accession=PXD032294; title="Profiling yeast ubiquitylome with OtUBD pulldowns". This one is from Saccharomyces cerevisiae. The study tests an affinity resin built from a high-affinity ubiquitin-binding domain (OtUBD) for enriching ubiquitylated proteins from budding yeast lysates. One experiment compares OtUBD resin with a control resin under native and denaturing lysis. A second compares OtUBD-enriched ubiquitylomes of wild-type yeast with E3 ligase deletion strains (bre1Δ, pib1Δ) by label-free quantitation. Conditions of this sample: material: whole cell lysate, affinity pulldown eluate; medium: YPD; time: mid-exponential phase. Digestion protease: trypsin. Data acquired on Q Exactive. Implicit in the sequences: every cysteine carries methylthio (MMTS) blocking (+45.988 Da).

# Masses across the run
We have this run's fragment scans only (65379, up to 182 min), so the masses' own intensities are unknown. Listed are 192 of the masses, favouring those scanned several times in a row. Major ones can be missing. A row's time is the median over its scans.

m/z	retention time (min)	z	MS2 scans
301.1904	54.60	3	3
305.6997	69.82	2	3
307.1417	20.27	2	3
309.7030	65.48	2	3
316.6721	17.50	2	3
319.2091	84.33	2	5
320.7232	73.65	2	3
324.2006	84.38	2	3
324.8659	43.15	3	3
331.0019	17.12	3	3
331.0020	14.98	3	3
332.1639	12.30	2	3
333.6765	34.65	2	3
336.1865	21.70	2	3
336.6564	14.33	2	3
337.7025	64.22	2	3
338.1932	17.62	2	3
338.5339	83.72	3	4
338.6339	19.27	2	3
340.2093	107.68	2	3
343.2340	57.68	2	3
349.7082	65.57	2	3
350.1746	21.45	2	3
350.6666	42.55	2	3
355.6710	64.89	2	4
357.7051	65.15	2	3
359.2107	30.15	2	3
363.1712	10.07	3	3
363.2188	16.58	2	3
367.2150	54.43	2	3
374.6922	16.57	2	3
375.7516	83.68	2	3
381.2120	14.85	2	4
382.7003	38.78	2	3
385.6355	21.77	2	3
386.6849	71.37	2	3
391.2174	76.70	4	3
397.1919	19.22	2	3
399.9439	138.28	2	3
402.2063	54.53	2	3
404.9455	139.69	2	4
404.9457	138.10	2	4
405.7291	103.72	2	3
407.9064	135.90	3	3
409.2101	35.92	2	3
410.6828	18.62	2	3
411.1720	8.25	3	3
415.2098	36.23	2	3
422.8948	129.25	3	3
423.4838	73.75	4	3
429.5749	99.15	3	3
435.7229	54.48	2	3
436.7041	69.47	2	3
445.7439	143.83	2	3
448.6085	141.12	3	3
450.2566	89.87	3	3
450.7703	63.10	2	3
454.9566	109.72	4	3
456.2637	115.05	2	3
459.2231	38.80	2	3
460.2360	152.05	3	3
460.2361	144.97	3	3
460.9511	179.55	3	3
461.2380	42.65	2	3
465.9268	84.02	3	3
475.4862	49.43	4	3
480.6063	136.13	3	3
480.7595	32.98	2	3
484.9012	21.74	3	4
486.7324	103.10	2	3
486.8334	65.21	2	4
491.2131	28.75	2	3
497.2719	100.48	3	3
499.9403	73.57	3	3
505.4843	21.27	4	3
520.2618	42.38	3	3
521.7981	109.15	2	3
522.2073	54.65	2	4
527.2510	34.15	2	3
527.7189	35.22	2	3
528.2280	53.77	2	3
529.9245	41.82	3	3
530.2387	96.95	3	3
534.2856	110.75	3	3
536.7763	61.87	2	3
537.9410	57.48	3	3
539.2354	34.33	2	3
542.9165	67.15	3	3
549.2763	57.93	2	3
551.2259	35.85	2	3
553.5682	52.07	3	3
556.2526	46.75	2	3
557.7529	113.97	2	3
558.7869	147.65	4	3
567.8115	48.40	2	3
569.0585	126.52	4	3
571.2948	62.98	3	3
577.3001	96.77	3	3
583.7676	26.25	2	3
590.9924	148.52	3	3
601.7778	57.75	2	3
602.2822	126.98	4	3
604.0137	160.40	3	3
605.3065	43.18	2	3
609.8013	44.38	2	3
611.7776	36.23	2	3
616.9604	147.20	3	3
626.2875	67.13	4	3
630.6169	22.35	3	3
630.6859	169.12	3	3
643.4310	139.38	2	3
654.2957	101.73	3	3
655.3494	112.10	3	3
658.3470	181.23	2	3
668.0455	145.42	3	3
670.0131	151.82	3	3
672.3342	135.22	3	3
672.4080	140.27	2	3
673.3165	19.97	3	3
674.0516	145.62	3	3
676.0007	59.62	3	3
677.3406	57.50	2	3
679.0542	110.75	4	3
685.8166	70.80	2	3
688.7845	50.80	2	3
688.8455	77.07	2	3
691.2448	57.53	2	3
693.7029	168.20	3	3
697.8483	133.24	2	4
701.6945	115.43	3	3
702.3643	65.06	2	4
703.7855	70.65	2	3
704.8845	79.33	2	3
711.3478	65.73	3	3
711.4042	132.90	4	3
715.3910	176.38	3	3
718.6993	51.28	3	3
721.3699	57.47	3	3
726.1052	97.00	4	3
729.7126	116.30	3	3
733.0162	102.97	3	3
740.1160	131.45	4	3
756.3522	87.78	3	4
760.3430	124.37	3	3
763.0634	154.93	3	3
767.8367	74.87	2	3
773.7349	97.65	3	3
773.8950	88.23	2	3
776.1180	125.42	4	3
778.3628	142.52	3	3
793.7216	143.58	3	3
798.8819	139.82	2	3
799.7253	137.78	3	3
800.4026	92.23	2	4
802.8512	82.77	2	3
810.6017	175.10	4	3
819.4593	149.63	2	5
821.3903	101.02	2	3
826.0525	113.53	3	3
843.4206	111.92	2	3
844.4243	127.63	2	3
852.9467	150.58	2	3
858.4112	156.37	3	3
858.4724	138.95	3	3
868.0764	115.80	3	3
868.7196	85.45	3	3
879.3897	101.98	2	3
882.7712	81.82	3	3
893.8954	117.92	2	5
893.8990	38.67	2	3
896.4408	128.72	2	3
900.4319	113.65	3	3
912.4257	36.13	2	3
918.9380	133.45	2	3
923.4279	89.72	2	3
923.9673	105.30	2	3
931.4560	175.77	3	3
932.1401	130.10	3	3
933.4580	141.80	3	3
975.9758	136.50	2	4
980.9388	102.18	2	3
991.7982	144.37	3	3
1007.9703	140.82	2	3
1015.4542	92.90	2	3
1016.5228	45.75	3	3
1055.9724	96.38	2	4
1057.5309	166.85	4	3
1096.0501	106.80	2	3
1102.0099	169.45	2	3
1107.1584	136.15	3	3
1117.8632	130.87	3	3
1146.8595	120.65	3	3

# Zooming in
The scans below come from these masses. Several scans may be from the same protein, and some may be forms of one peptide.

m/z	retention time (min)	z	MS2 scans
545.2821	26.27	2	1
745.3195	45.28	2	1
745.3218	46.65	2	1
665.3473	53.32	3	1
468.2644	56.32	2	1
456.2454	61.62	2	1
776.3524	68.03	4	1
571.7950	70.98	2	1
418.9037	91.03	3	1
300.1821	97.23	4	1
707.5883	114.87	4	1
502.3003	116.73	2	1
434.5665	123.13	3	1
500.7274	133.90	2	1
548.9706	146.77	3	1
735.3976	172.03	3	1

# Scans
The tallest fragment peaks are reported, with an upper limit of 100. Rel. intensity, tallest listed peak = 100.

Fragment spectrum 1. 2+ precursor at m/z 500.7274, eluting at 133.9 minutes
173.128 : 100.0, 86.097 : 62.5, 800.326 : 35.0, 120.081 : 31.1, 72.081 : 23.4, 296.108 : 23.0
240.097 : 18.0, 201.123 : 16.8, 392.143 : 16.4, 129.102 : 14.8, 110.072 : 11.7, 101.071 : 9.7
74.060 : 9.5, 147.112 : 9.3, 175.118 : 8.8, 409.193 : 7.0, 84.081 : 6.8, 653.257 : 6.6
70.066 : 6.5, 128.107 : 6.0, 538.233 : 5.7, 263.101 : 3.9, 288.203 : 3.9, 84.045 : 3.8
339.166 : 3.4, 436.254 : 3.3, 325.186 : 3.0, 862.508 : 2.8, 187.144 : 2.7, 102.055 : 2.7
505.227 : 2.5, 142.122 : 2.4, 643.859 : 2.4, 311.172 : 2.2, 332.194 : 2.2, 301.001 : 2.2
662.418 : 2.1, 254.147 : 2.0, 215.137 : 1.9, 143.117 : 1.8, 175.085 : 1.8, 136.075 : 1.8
Ions assigned: a2 = 173.128; L/I immonium = 86.097; y6 = 800.326; F immonium = 120.081; V immonium = 72.081; y2 = 296.108; b2 = 201.123; internal FDE = 392.143; y1-H2O = 129.102; a1 = 74.060; y1 = 147.112; y3 = 409.193; K-NH3 immonium = 84.081; y5 = 653.257; y4 = 538.233; internal FD = 263.101; E-H2O immonium = 84.045; E immonium = 102.055; internal FDEL = 505.227
Interpretation: TVFDELCK (secure, 99%)
Source protein: Signal recognition particle subunit SRP54 (SRP54, P20424)

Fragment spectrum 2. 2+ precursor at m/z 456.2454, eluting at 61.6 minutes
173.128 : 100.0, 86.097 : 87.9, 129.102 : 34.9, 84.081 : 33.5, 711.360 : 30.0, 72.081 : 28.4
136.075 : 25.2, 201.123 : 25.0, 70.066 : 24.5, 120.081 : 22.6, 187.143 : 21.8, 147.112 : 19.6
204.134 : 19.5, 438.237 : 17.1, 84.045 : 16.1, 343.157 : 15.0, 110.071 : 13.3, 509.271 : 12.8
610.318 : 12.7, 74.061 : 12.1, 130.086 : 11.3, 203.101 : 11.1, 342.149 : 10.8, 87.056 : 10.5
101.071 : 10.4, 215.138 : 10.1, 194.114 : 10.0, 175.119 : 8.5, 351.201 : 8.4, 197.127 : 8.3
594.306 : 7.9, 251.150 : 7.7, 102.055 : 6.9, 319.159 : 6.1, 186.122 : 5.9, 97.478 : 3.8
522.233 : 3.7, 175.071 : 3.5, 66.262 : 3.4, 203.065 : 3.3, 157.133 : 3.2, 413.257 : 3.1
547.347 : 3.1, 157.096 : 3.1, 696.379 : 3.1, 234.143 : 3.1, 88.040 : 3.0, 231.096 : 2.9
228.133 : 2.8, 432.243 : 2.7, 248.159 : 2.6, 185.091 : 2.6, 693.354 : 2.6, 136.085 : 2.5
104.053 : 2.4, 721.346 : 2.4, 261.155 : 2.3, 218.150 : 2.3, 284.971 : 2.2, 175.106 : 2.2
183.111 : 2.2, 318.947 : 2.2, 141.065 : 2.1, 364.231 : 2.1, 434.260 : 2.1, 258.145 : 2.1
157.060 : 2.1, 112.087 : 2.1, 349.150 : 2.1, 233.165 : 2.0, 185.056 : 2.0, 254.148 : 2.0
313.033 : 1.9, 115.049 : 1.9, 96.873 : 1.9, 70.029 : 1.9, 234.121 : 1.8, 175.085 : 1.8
Ions assigned: a2 = 173.128; L/I immonium = 86.097; y1-H2O = 129.102; K-NH3 immonium = 84.081; y7 = 711.360; b2 = 201.123; F immonium = 120.081; internal LT-CO = 187.143; y1 = 147.112; y2 = 204.134; y4 = 438.237; y5 = 509.271; y6 = 610.318; T immonium = 74.061; y1-NH3 = 130.086; internal TT = 203.101; internal LT = 215.138; y3 = 351.201; internal LT-H2O = 197.127; y2-H2O = 186.122; internal TT-H2O = 185.091; y7-H2O = 693.354; internal TT-CO = 175.106; b2-H2O = 183.111
Interpretation: SLTTASFGK (secure, 99%)
Source protein: Ataxin-10 homolog (CTR86, P25355)

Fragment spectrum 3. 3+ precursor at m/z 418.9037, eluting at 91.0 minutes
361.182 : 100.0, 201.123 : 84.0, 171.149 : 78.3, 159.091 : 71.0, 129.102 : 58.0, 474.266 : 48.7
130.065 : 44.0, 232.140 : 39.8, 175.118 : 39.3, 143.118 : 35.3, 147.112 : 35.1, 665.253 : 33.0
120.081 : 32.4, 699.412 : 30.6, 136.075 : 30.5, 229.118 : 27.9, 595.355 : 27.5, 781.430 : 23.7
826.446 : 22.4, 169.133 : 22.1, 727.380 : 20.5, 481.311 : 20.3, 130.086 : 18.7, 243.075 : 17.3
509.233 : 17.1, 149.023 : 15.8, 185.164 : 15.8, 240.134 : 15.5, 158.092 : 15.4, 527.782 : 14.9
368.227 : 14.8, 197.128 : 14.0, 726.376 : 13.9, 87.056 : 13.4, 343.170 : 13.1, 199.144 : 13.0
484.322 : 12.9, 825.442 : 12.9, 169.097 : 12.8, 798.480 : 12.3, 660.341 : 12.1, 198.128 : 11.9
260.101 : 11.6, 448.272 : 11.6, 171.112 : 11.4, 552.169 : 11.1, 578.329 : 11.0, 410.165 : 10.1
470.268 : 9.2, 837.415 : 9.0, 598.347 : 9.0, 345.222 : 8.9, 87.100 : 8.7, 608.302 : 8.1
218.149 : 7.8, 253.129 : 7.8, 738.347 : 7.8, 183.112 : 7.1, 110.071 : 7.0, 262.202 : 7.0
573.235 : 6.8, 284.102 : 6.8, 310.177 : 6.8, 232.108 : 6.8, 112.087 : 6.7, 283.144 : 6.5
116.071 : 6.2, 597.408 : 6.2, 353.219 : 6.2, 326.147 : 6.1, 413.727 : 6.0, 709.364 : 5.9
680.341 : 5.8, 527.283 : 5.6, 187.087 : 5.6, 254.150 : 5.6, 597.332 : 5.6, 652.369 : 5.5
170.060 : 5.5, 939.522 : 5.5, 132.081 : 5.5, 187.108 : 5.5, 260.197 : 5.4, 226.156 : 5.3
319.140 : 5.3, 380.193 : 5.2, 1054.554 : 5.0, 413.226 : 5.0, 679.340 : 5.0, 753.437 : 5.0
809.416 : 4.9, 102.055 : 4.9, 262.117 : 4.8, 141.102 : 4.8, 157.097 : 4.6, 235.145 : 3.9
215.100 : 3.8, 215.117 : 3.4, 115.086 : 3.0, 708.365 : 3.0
Ions assigned: y3 = 361.182; W immonium = 159.091; y4 = 474.266; y2 = 232.140; y1 = 175.118; b6 = 595.355; b7 = 781.430; b5 = 481.311; internal PAA = 240.134; y1-NH3 = 158.092; b4 = 368.227; N immonium = 87.056; y3-H2O = 343.170; y5 = 660.341; b6-NH3 = 578.329; R-NH3 immonium = 112.087; internal PAAI = 353.219; b2 = 226.156; precursor-NH3^3 = 413.226; a7 = 753.437; E immonium = 102.055
Interpretation: KPAAINWIEGR (secure, 99%)
Source protein: 3-hydroxy-3-methylglutaryl-coenzyme A reductase 1 (HMG1, P12683) (or a close relative)

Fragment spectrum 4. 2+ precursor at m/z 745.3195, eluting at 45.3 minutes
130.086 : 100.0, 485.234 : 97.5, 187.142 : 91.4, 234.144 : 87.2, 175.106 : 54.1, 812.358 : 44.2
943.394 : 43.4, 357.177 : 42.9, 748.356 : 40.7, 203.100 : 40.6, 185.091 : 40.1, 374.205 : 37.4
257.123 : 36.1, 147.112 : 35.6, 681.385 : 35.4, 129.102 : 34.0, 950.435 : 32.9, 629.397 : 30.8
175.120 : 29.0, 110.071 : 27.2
Ions assigned: y1-NH3 = 130.086; y2 = 234.144; a2 = 175.106; y7 = 812.358; y8 = 943.394; y7-CH4SO = 748.356; b2 = 203.100; b2-H2O = 185.091; y1 = 147.112; y1-H2O = 129.102; y9-CH4SO = 950.435
Interpretation: TTTGDAMGM[Oxidation]NM[Oxidation]ISK (probable, 85%)
Source protein: 3-hydroxy-3-methylglutaryl-coenzyme A reductase 1 (HMG1, P12683) (or a close relative)

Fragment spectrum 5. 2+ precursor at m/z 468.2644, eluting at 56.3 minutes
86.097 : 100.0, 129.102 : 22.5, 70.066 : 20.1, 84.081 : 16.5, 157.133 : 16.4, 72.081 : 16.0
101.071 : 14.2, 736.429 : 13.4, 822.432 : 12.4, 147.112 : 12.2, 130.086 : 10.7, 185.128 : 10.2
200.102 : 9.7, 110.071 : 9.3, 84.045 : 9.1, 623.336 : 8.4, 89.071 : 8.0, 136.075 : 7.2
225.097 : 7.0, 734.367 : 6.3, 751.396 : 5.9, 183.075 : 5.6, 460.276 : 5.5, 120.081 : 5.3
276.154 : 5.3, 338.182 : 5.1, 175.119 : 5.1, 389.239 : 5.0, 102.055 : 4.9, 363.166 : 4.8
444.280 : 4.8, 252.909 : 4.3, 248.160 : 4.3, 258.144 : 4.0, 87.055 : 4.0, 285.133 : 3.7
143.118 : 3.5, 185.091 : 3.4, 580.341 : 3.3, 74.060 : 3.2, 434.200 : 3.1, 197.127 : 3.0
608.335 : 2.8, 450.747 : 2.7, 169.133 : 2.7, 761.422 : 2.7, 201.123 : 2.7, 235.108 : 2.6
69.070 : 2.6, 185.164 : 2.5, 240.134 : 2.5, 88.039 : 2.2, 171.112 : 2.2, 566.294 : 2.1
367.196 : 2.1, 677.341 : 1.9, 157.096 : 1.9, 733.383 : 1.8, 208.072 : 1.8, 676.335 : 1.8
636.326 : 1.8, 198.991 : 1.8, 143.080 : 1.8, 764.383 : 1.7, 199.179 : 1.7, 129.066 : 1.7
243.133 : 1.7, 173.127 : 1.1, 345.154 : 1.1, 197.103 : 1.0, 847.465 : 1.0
Ions assigned: L/I immonium = 86.097; y1-H2O = 129.102; K-NH3 immonium = 84.081; a2 = 157.133; Q immonium = 101.071; y7 = 822.432; y1 = 147.112; y1-NH3 = 130.086; b2 = 185.128; internal AQ = 200.102; E-H2O immonium = 84.045; y5 = 623.336; Y immonium = 136.075; y6-NH3 = 734.367; y6 = 751.396; y4 = 460.276; y2 = 276.154; y3 = 389.239; E immonium = 102.055; internal AQY = 363.166; y2-H2O = 258.144; internal AQYA = 434.200; internal YA = 235.108; y6-H2O^2 = 367.196; y6-H2O = 733.383; internal LE = 243.133
Interpretation: IAQYALEK (secure, 99%)
Source protein: 3-hydroxy-3-methylglutaryl-coenzyme A reductase 1 (HMG1, P12683)

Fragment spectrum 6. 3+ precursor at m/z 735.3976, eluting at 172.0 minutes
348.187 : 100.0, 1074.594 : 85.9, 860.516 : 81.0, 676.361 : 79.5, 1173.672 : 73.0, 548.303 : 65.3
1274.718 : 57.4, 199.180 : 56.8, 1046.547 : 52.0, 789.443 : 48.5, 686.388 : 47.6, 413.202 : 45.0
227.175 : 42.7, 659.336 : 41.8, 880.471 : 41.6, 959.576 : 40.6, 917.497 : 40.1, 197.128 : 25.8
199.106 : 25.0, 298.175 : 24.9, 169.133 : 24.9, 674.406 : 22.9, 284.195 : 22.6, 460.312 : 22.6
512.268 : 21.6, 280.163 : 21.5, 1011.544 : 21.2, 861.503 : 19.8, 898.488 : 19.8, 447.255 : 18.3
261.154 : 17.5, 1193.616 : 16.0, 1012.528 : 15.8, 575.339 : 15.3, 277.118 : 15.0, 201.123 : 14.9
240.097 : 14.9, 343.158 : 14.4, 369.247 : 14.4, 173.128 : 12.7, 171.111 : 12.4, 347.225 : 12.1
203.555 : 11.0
Ions assigned: y3 = 348.187; y6 = 676.361; y5 = 548.303; a2 = 199.180; y9 = 1046.547; y7 = 789.443; b2 = 227.175; y6-NH3 = 659.336; b9-H2O = 880.471; y8 = 917.497; b3 = 284.195; b9 = 898.488; y4 = 447.255; y2 = 261.154; y10 = 1193.616; internal FE = 277.118; internal SL = 201.123; internal GIGD = 343.158; internal SL-CO = 173.128; internal LG = 171.111
Interpretation: LLGIGDIESLFEQLQTVSNK (secure, 99%)
Source protein: Signal recognition particle subunit SRP54 (SRP54, P20424)

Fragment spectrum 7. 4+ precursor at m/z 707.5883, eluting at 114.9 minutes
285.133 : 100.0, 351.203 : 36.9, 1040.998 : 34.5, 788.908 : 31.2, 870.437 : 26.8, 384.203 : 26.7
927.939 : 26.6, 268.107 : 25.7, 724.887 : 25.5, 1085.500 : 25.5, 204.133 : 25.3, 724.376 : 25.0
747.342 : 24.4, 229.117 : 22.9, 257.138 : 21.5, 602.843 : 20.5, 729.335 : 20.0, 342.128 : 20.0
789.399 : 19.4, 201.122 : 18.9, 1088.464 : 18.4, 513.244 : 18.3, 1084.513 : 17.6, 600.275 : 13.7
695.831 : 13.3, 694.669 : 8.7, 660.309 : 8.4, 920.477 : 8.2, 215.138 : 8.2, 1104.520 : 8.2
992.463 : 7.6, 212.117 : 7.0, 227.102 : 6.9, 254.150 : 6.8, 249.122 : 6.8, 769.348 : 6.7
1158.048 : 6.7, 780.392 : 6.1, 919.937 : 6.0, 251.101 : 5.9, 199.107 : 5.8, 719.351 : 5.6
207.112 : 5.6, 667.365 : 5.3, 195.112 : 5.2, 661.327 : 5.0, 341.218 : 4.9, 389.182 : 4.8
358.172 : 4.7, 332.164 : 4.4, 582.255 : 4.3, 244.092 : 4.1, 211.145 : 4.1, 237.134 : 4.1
Ions assigned: b2 = 285.133; y17^2 = 1040.998; y13^2 = 788.908; y14^2 = 870.437; b3 = 384.203; y15^2 = 927.939; y12^2 = 724.376; b6 = 747.342; internal VE = 229.117; a2 = 257.138; y10^2 = 602.843; b6-H2O = 729.335; internal PED = 342.128; internal VE-CO = 201.122; b9 = 1088.464; b4 = 513.244; y18^2 = 1084.513; b5 = 660.309; y8 = 920.477; internal TL = 215.138; y16^2 = 992.463; internal PE = 227.102; y19^2 = 1158.048; y13-NH3^2 = 780.392; internal PE-CO = 199.107; a6 = 719.351; y11^2 = 667.365; internal EN = 244.092; internal HV = 237.134
Interpretation: FHVEFSPEDYENEKRPEFGTTLR (secure, 99%)
Source protein: Ergosterol biosynthesis protein 29 (ERG29, P40207)

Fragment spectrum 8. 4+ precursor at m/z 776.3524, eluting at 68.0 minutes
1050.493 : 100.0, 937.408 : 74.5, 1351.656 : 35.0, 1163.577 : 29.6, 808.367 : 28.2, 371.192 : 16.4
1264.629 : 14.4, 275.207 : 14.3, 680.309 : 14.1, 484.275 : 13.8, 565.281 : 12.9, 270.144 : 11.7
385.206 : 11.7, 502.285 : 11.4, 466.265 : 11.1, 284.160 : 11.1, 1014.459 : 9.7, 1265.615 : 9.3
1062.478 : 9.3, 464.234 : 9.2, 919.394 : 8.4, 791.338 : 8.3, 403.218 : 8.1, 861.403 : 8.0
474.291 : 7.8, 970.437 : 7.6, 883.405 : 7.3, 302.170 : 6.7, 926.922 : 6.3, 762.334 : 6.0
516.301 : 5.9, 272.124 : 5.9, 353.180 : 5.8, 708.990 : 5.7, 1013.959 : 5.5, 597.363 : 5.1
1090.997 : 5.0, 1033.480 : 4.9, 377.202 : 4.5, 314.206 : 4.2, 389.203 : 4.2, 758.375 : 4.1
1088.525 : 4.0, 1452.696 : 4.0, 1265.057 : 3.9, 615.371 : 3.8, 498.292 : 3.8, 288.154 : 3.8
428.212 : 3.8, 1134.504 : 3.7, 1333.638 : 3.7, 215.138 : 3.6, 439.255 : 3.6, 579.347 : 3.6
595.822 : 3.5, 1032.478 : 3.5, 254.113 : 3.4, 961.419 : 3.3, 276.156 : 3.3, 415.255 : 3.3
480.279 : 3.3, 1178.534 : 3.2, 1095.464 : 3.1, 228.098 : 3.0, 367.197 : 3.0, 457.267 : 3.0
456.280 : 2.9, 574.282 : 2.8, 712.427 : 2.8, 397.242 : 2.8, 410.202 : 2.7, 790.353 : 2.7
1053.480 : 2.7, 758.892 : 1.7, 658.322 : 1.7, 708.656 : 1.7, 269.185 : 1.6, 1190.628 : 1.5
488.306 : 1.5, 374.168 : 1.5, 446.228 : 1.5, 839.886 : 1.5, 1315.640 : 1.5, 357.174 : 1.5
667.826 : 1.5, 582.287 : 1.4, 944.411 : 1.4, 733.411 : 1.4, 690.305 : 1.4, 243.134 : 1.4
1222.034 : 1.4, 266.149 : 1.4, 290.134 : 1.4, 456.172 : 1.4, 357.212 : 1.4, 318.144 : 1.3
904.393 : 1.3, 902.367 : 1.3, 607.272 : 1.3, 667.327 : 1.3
Ions assigned: y2 = 275.207; b3-H2O = 270.144; y18^2 iso1 = 1014.459; y19^2 = 1062.478; y17^2 = 970.437; y15^2 = 883.405; y16^2 = 926.922; y18^2 = 1013.959; y20^2 = 1090.997; y24^2 = 1265.057; b3 = 288.154; b5-H2O = 428.212; y21^2 = 1134.504; y10^2 = 595.822; b11-H2O = 961.419; b6 = 574.282; y19-H2O^2 = 1053.480; y19^3 = 708.656; y10 = 1190.628; b5 = 446.228; y14^2 = 839.886; b4-H2O = 357.174; b10-H2O = 904.393
Interpretation: SLSSAQSSSSGPSSSSEEDDSRDIESLDKK (probable, 90%)
Source protein: 3-hydroxy-3-methylglutaryl-coenzyme A reductase 1 (HMG1, P12683)

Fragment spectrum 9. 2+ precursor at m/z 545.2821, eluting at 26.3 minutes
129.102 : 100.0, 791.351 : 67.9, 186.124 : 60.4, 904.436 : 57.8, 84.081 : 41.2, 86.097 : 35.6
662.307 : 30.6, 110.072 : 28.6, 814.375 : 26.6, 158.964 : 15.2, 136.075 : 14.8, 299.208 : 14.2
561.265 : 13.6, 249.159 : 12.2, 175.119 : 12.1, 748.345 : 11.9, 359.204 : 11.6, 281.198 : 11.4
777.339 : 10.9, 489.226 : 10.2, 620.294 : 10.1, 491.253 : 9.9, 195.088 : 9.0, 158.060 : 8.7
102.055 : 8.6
Ions assigned: y7 = 791.351; b2 = 186.124; y8 = 904.436; K-NH3 immonium = 84.081; L/I immonium = 86.097; y6 = 662.307; b3 = 299.208; y5 = 561.265; y1 = 175.119; y3 = 359.204; b3-H2O = 281.198; E immonium = 102.055
Interpretation: GKIETSDSPR (secure, 99%)
Source protein: Protein BNI4 (BNI4, P53858)

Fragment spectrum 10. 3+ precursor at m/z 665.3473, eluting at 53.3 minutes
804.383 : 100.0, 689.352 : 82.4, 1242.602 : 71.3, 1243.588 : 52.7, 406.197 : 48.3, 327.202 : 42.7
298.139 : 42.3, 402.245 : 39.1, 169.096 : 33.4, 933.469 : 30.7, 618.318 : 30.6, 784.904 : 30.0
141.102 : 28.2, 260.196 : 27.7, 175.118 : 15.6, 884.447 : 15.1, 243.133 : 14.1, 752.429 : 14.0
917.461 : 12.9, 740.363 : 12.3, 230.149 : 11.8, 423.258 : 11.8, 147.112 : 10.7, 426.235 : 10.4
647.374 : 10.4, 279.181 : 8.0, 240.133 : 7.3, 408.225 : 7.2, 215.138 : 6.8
Ions assigned: y7 = 804.383; y6 = 689.352; y11 = 1242.602; internal PTK = 327.202; internal PAE = 298.139; y3 = 402.245; internal PA = 169.096; y17^2 = 933.469; y5 = 618.318; y14^2 = 784.904; internal PA-CO = 141.102; y1 = 175.118; b7 = 752.429; y8 = 917.461; internal TK = 230.149; b4 = 426.235; b3-H2O = 279.181; b4-H2O = 408.225
Interpretation: KPAEPTKPNNLDATDINR (secure, 99%)
Source protein: 3-hydroxy-3-methylglutaryl-coenzyme A reductase 1 (HMG1, P12683)

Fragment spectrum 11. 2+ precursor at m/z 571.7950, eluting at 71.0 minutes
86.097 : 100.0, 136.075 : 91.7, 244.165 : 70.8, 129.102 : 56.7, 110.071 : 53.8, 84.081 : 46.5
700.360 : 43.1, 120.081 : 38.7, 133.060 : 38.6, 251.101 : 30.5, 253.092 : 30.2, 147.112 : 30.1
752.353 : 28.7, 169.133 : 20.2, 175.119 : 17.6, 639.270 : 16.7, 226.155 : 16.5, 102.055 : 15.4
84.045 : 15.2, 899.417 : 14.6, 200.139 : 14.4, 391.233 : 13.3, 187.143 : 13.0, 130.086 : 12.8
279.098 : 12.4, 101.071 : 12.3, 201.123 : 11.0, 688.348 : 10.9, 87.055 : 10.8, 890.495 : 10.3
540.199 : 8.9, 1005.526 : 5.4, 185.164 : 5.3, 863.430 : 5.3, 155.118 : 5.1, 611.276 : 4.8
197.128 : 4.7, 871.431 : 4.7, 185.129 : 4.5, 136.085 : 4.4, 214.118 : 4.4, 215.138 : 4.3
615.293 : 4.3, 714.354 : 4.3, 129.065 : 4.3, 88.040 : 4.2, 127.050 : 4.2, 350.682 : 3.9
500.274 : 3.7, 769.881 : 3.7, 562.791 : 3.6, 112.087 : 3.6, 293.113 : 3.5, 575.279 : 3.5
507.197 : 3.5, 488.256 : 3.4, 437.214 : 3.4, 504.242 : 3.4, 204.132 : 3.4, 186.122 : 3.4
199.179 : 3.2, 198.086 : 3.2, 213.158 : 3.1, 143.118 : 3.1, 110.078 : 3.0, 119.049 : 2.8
Ions assigned: L/I immonium = 86.097; y2 = 244.165; y1-H2O = 129.102; H immonium = 110.071; K-NH3 immonium = 84.081; F immonium = 120.081; b2 = 253.092; y1 = 147.112; b7 = 752.353; b6 = 639.270; y2-H2O = 226.155; E immonium = 102.055; E-H2O immonium = 84.045; b8 = 899.417; y3 = 391.233; y1-NH3 = 130.086; y8 = 890.495; b5 = 540.199; y9 = 1005.526; internal VL-CO = 185.164; a6 = 611.276; a8 = 871.431; D immonium = 88.040; precursor-H2O^2 = 562.791; internal VL = 213.158
Interpretation: HDTGEVLFPK (secure, 99%)
Source protein: Protein BNI4 (BNI4, P53858)

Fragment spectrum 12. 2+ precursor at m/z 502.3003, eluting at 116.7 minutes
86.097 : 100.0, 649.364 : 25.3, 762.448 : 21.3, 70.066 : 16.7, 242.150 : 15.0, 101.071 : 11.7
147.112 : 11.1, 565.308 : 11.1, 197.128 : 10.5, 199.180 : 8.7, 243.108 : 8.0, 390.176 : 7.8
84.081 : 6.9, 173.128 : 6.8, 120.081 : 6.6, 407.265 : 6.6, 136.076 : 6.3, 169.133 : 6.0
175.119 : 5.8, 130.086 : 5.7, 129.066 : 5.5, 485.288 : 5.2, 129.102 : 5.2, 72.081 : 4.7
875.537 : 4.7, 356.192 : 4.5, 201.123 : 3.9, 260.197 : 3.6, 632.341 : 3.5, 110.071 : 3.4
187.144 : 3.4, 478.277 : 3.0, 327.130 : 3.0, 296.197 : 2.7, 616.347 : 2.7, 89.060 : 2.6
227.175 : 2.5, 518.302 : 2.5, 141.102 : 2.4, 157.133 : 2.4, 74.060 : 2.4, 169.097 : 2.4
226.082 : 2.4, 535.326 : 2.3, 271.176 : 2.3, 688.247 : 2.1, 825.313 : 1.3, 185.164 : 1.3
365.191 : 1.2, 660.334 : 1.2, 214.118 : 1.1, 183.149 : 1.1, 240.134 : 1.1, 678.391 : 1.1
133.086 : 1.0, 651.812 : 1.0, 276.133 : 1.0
Ions assigned: L/I immonium = 86.097; y5 = 649.364; y6 = 762.448; b3 = 242.150; a2 = 101.071; y1 = 147.112; internal LL-CO = 199.180; internal NQ = 243.108; internal NQF = 390.176; K-NH3 immonium = 84.081; F immonium = 120.081; y3 = 407.265; y1-NH3 = 130.086; b2 = 129.066; y1-H2O = 129.102; y7 = 875.537; internal LNQ = 356.192; y2 = 260.197; y5-NH3 = 632.341; internal LL = 227.175; y4-NH3 = 518.302; y4 = 535.326; internal QF = 276.133
Interpretation: GALLNQFIK (secure, 99%)
Source protein: Translation initiation factor eIF2B subunit delta (GCD2, P12754)

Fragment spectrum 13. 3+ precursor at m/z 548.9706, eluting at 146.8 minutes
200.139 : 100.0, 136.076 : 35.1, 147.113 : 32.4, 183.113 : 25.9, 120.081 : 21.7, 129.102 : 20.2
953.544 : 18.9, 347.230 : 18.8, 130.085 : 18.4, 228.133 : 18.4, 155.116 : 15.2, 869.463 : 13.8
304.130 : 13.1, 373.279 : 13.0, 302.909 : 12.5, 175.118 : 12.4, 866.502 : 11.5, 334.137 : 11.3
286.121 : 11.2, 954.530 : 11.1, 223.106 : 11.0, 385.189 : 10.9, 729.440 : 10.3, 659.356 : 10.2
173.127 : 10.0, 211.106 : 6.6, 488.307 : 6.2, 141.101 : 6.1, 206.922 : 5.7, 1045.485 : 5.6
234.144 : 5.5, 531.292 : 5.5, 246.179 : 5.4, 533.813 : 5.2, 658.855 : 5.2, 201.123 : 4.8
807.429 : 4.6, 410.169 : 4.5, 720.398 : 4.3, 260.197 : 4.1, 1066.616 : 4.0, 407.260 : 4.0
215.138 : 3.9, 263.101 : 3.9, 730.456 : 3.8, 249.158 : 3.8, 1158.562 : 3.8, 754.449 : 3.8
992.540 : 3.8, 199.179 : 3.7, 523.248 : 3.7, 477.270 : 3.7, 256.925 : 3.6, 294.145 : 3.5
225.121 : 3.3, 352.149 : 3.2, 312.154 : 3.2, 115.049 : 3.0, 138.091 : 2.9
Ions assigned: a2 = 200.139; Y immonium = 136.076; y1 = 147.113; internal LS-H2O = 183.113; y1-H2O = 129.102; y8 = 953.544; y1-NH3 = 130.085; b2 = 228.133; y3 = 373.279; y7 = 866.502; internal TSY-H2O = 334.137; y6 = 729.440; internal LS-CO = 173.127; b2-NH3 = 211.106; y4 = 488.307; y9^2 = 533.813; y11^2 = 658.855; internal LS = 201.123; y2 = 260.197; y9 = 1066.616; internal LT = 215.138; y8^2 = 477.270; internal TSY = 352.149; b3-NH3 = 312.154
Interpretation: NLTSYLSHQIDLLK (secure, 99%)
Source protein: Translation initiation factor eIF2B subunit delta (GCD2, P12754)

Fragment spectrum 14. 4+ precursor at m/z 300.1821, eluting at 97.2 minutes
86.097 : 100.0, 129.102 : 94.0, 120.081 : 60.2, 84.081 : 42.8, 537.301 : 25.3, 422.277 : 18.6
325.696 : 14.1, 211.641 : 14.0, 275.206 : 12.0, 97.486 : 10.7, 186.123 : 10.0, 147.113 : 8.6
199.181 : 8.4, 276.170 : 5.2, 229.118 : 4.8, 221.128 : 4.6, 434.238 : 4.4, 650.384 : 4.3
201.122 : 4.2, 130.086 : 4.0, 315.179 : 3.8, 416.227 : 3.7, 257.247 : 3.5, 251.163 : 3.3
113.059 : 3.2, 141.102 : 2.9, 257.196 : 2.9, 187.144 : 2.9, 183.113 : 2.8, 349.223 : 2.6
Ions assigned: L/I immonium = 86.097; y1-H2O = 129.102; F immonium = 120.081; K-NH3 immonium = 84.081; y4 = 537.301; y3 = 422.277; y5^2 = 325.696; y3^2 = 211.641; y2 = 275.206; b2 = 186.123; y1 = 147.113; internal KF = 276.170; internal LD = 229.118; b4 = 434.238; y5 = 650.384; internal LD-CO = 201.122; y1-NH3 = 130.086; b3-H2O = 315.179; b4-H2O = 416.227; y2-H2O = 257.196
Interpretation: GKFTLLDFKK selected as M+1 (secure, 99%)
Source protein: Signal recognition particle subunit SRP54 (SRP54, P20424)

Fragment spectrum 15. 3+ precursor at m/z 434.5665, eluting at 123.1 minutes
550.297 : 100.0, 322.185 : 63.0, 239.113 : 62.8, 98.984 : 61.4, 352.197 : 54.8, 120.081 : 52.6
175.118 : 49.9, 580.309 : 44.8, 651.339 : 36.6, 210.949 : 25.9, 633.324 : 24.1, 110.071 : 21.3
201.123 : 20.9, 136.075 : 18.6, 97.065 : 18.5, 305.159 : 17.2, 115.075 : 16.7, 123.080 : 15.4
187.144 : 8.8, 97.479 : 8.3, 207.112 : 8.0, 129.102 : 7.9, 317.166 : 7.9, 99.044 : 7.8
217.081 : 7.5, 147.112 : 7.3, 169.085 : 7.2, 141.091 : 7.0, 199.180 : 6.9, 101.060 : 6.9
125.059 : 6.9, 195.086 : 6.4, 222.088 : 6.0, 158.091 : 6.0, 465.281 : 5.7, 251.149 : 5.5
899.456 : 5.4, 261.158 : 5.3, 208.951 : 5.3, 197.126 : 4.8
Ions assigned: y4 = 550.297; y2 = 322.185; b2 = 239.113; b3 = 352.197; F immonium = 120.081; y1 = 175.118; b5 = 580.309; b6 = 651.339; H immonium = 110.071; y2-NH3 = 305.159; b6-H2O^2 = 317.166; internal TD = 217.081; y1-NH3 = 158.091; b4 = 465.281; internal HL = 251.149; internal IF = 261.158
Interpretation: THLLDATDIFR (secure, 99%)
Source protein: ER-derived vesicles protein ERV15 (ERV15, P38312)

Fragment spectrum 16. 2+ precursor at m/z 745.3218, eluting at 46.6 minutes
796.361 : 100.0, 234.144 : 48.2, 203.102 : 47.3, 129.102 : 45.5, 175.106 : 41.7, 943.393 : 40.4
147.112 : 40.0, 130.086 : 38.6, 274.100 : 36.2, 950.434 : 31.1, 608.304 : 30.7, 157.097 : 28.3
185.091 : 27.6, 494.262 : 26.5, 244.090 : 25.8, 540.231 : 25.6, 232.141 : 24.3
Same precursor as scan 4. A modification may sit on another residue here, which would move the fragments between the two sites. Recurring here: scan 4's b2, y1, y2 and y8.
Ions assigned: y7 = 796.361; y2 = 234.144; b2 = 203.102; y1-H2O = 129.102; a2 = 175.106; y8 = 943.393; y1 = 147.112; y1-NH3 = 130.086; internal TGD = 274.100; y9-CH4SO = 950.434; y5 = 608.304; b2-H2O = 185.091; y4 = 494.262; internal GDA = 244.090
Interpretation: TTTGDAM[Oxidation]GMNM[Oxidation]ISK (secure, 98%)
Source protein: 3-hydroxy-3-methylglutaryl-coenzyme A reductase 1 (HMG1, P12683) (or a close relative)

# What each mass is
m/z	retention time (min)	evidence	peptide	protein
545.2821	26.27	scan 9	GKIETSDSPR	BNI4
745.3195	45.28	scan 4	TTTGDAMGM[Oxidation]NM[Oxidation]ISK	HMG1 (or a close relative)
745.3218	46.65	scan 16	TTTGDAM[Oxidation]GMNM[Oxidation]ISK	HMG1 (or a close relative)
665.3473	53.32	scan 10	KPAEPTKPNNLDATDINR	HMG1
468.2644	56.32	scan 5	IAQYALEK	HMG1
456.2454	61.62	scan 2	SLTTASFGK	CTR86
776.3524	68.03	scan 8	SLSSAQSSSSGPSSSSEEDDSRDIESLDKK	HMG1
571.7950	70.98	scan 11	HDTGEVLFPK	BNI4
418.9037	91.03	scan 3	KPAAINWIEGR	HMG1 (or a close relative)
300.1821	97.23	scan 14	GKFTLLDFKK selected as M+1	SRP54
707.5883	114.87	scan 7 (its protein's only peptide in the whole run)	FHVEFSPEDYENEKRPEFGTTLR	ERG29 (rests on one peptide)
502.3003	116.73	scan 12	GALLNQFIK	GCD2
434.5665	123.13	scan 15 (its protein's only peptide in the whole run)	THLLDATDIFR	ERV15 (rests on one peptide)
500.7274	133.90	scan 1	TVFDELCK	SRP54
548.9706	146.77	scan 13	NLTSYLSHQIDLLK	GCD2
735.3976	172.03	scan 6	LLGIGDIESLFEQLQTVSNK	SRP54

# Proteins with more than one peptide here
- Scans 1, 6 and 14: 3 peptides of Signal recognition particle subunit SRP54 (SRP54, P20424). These scans cover residues 83-90, 302-321 and 334-343 of its 541 residues.
- Scans 3, 4, 5, 8, 10 and 16: 5 peptides of 3-hydroxy-3-methylglutaryl-coenzyme A reductase 1 (HMG1, P12683). These scans cover residues 271-278, 568-597, 804-817, 849-859 and 1026-1043 of its 1054 residues. 2 of the peptides could also come from a close relative.
- Scans 9 and 11: 2 peptides of Protein BNI4 (BNI4, P53858). These scans cover residues 357-366 and 482-491 of its 892 residues.
- Scans 12 and 13: 2 peptides of Translation initiation factor eIF2B subunit delta (GCD2, P12754). These scans cover residues 318-331 and 548-556 of its 651 residues.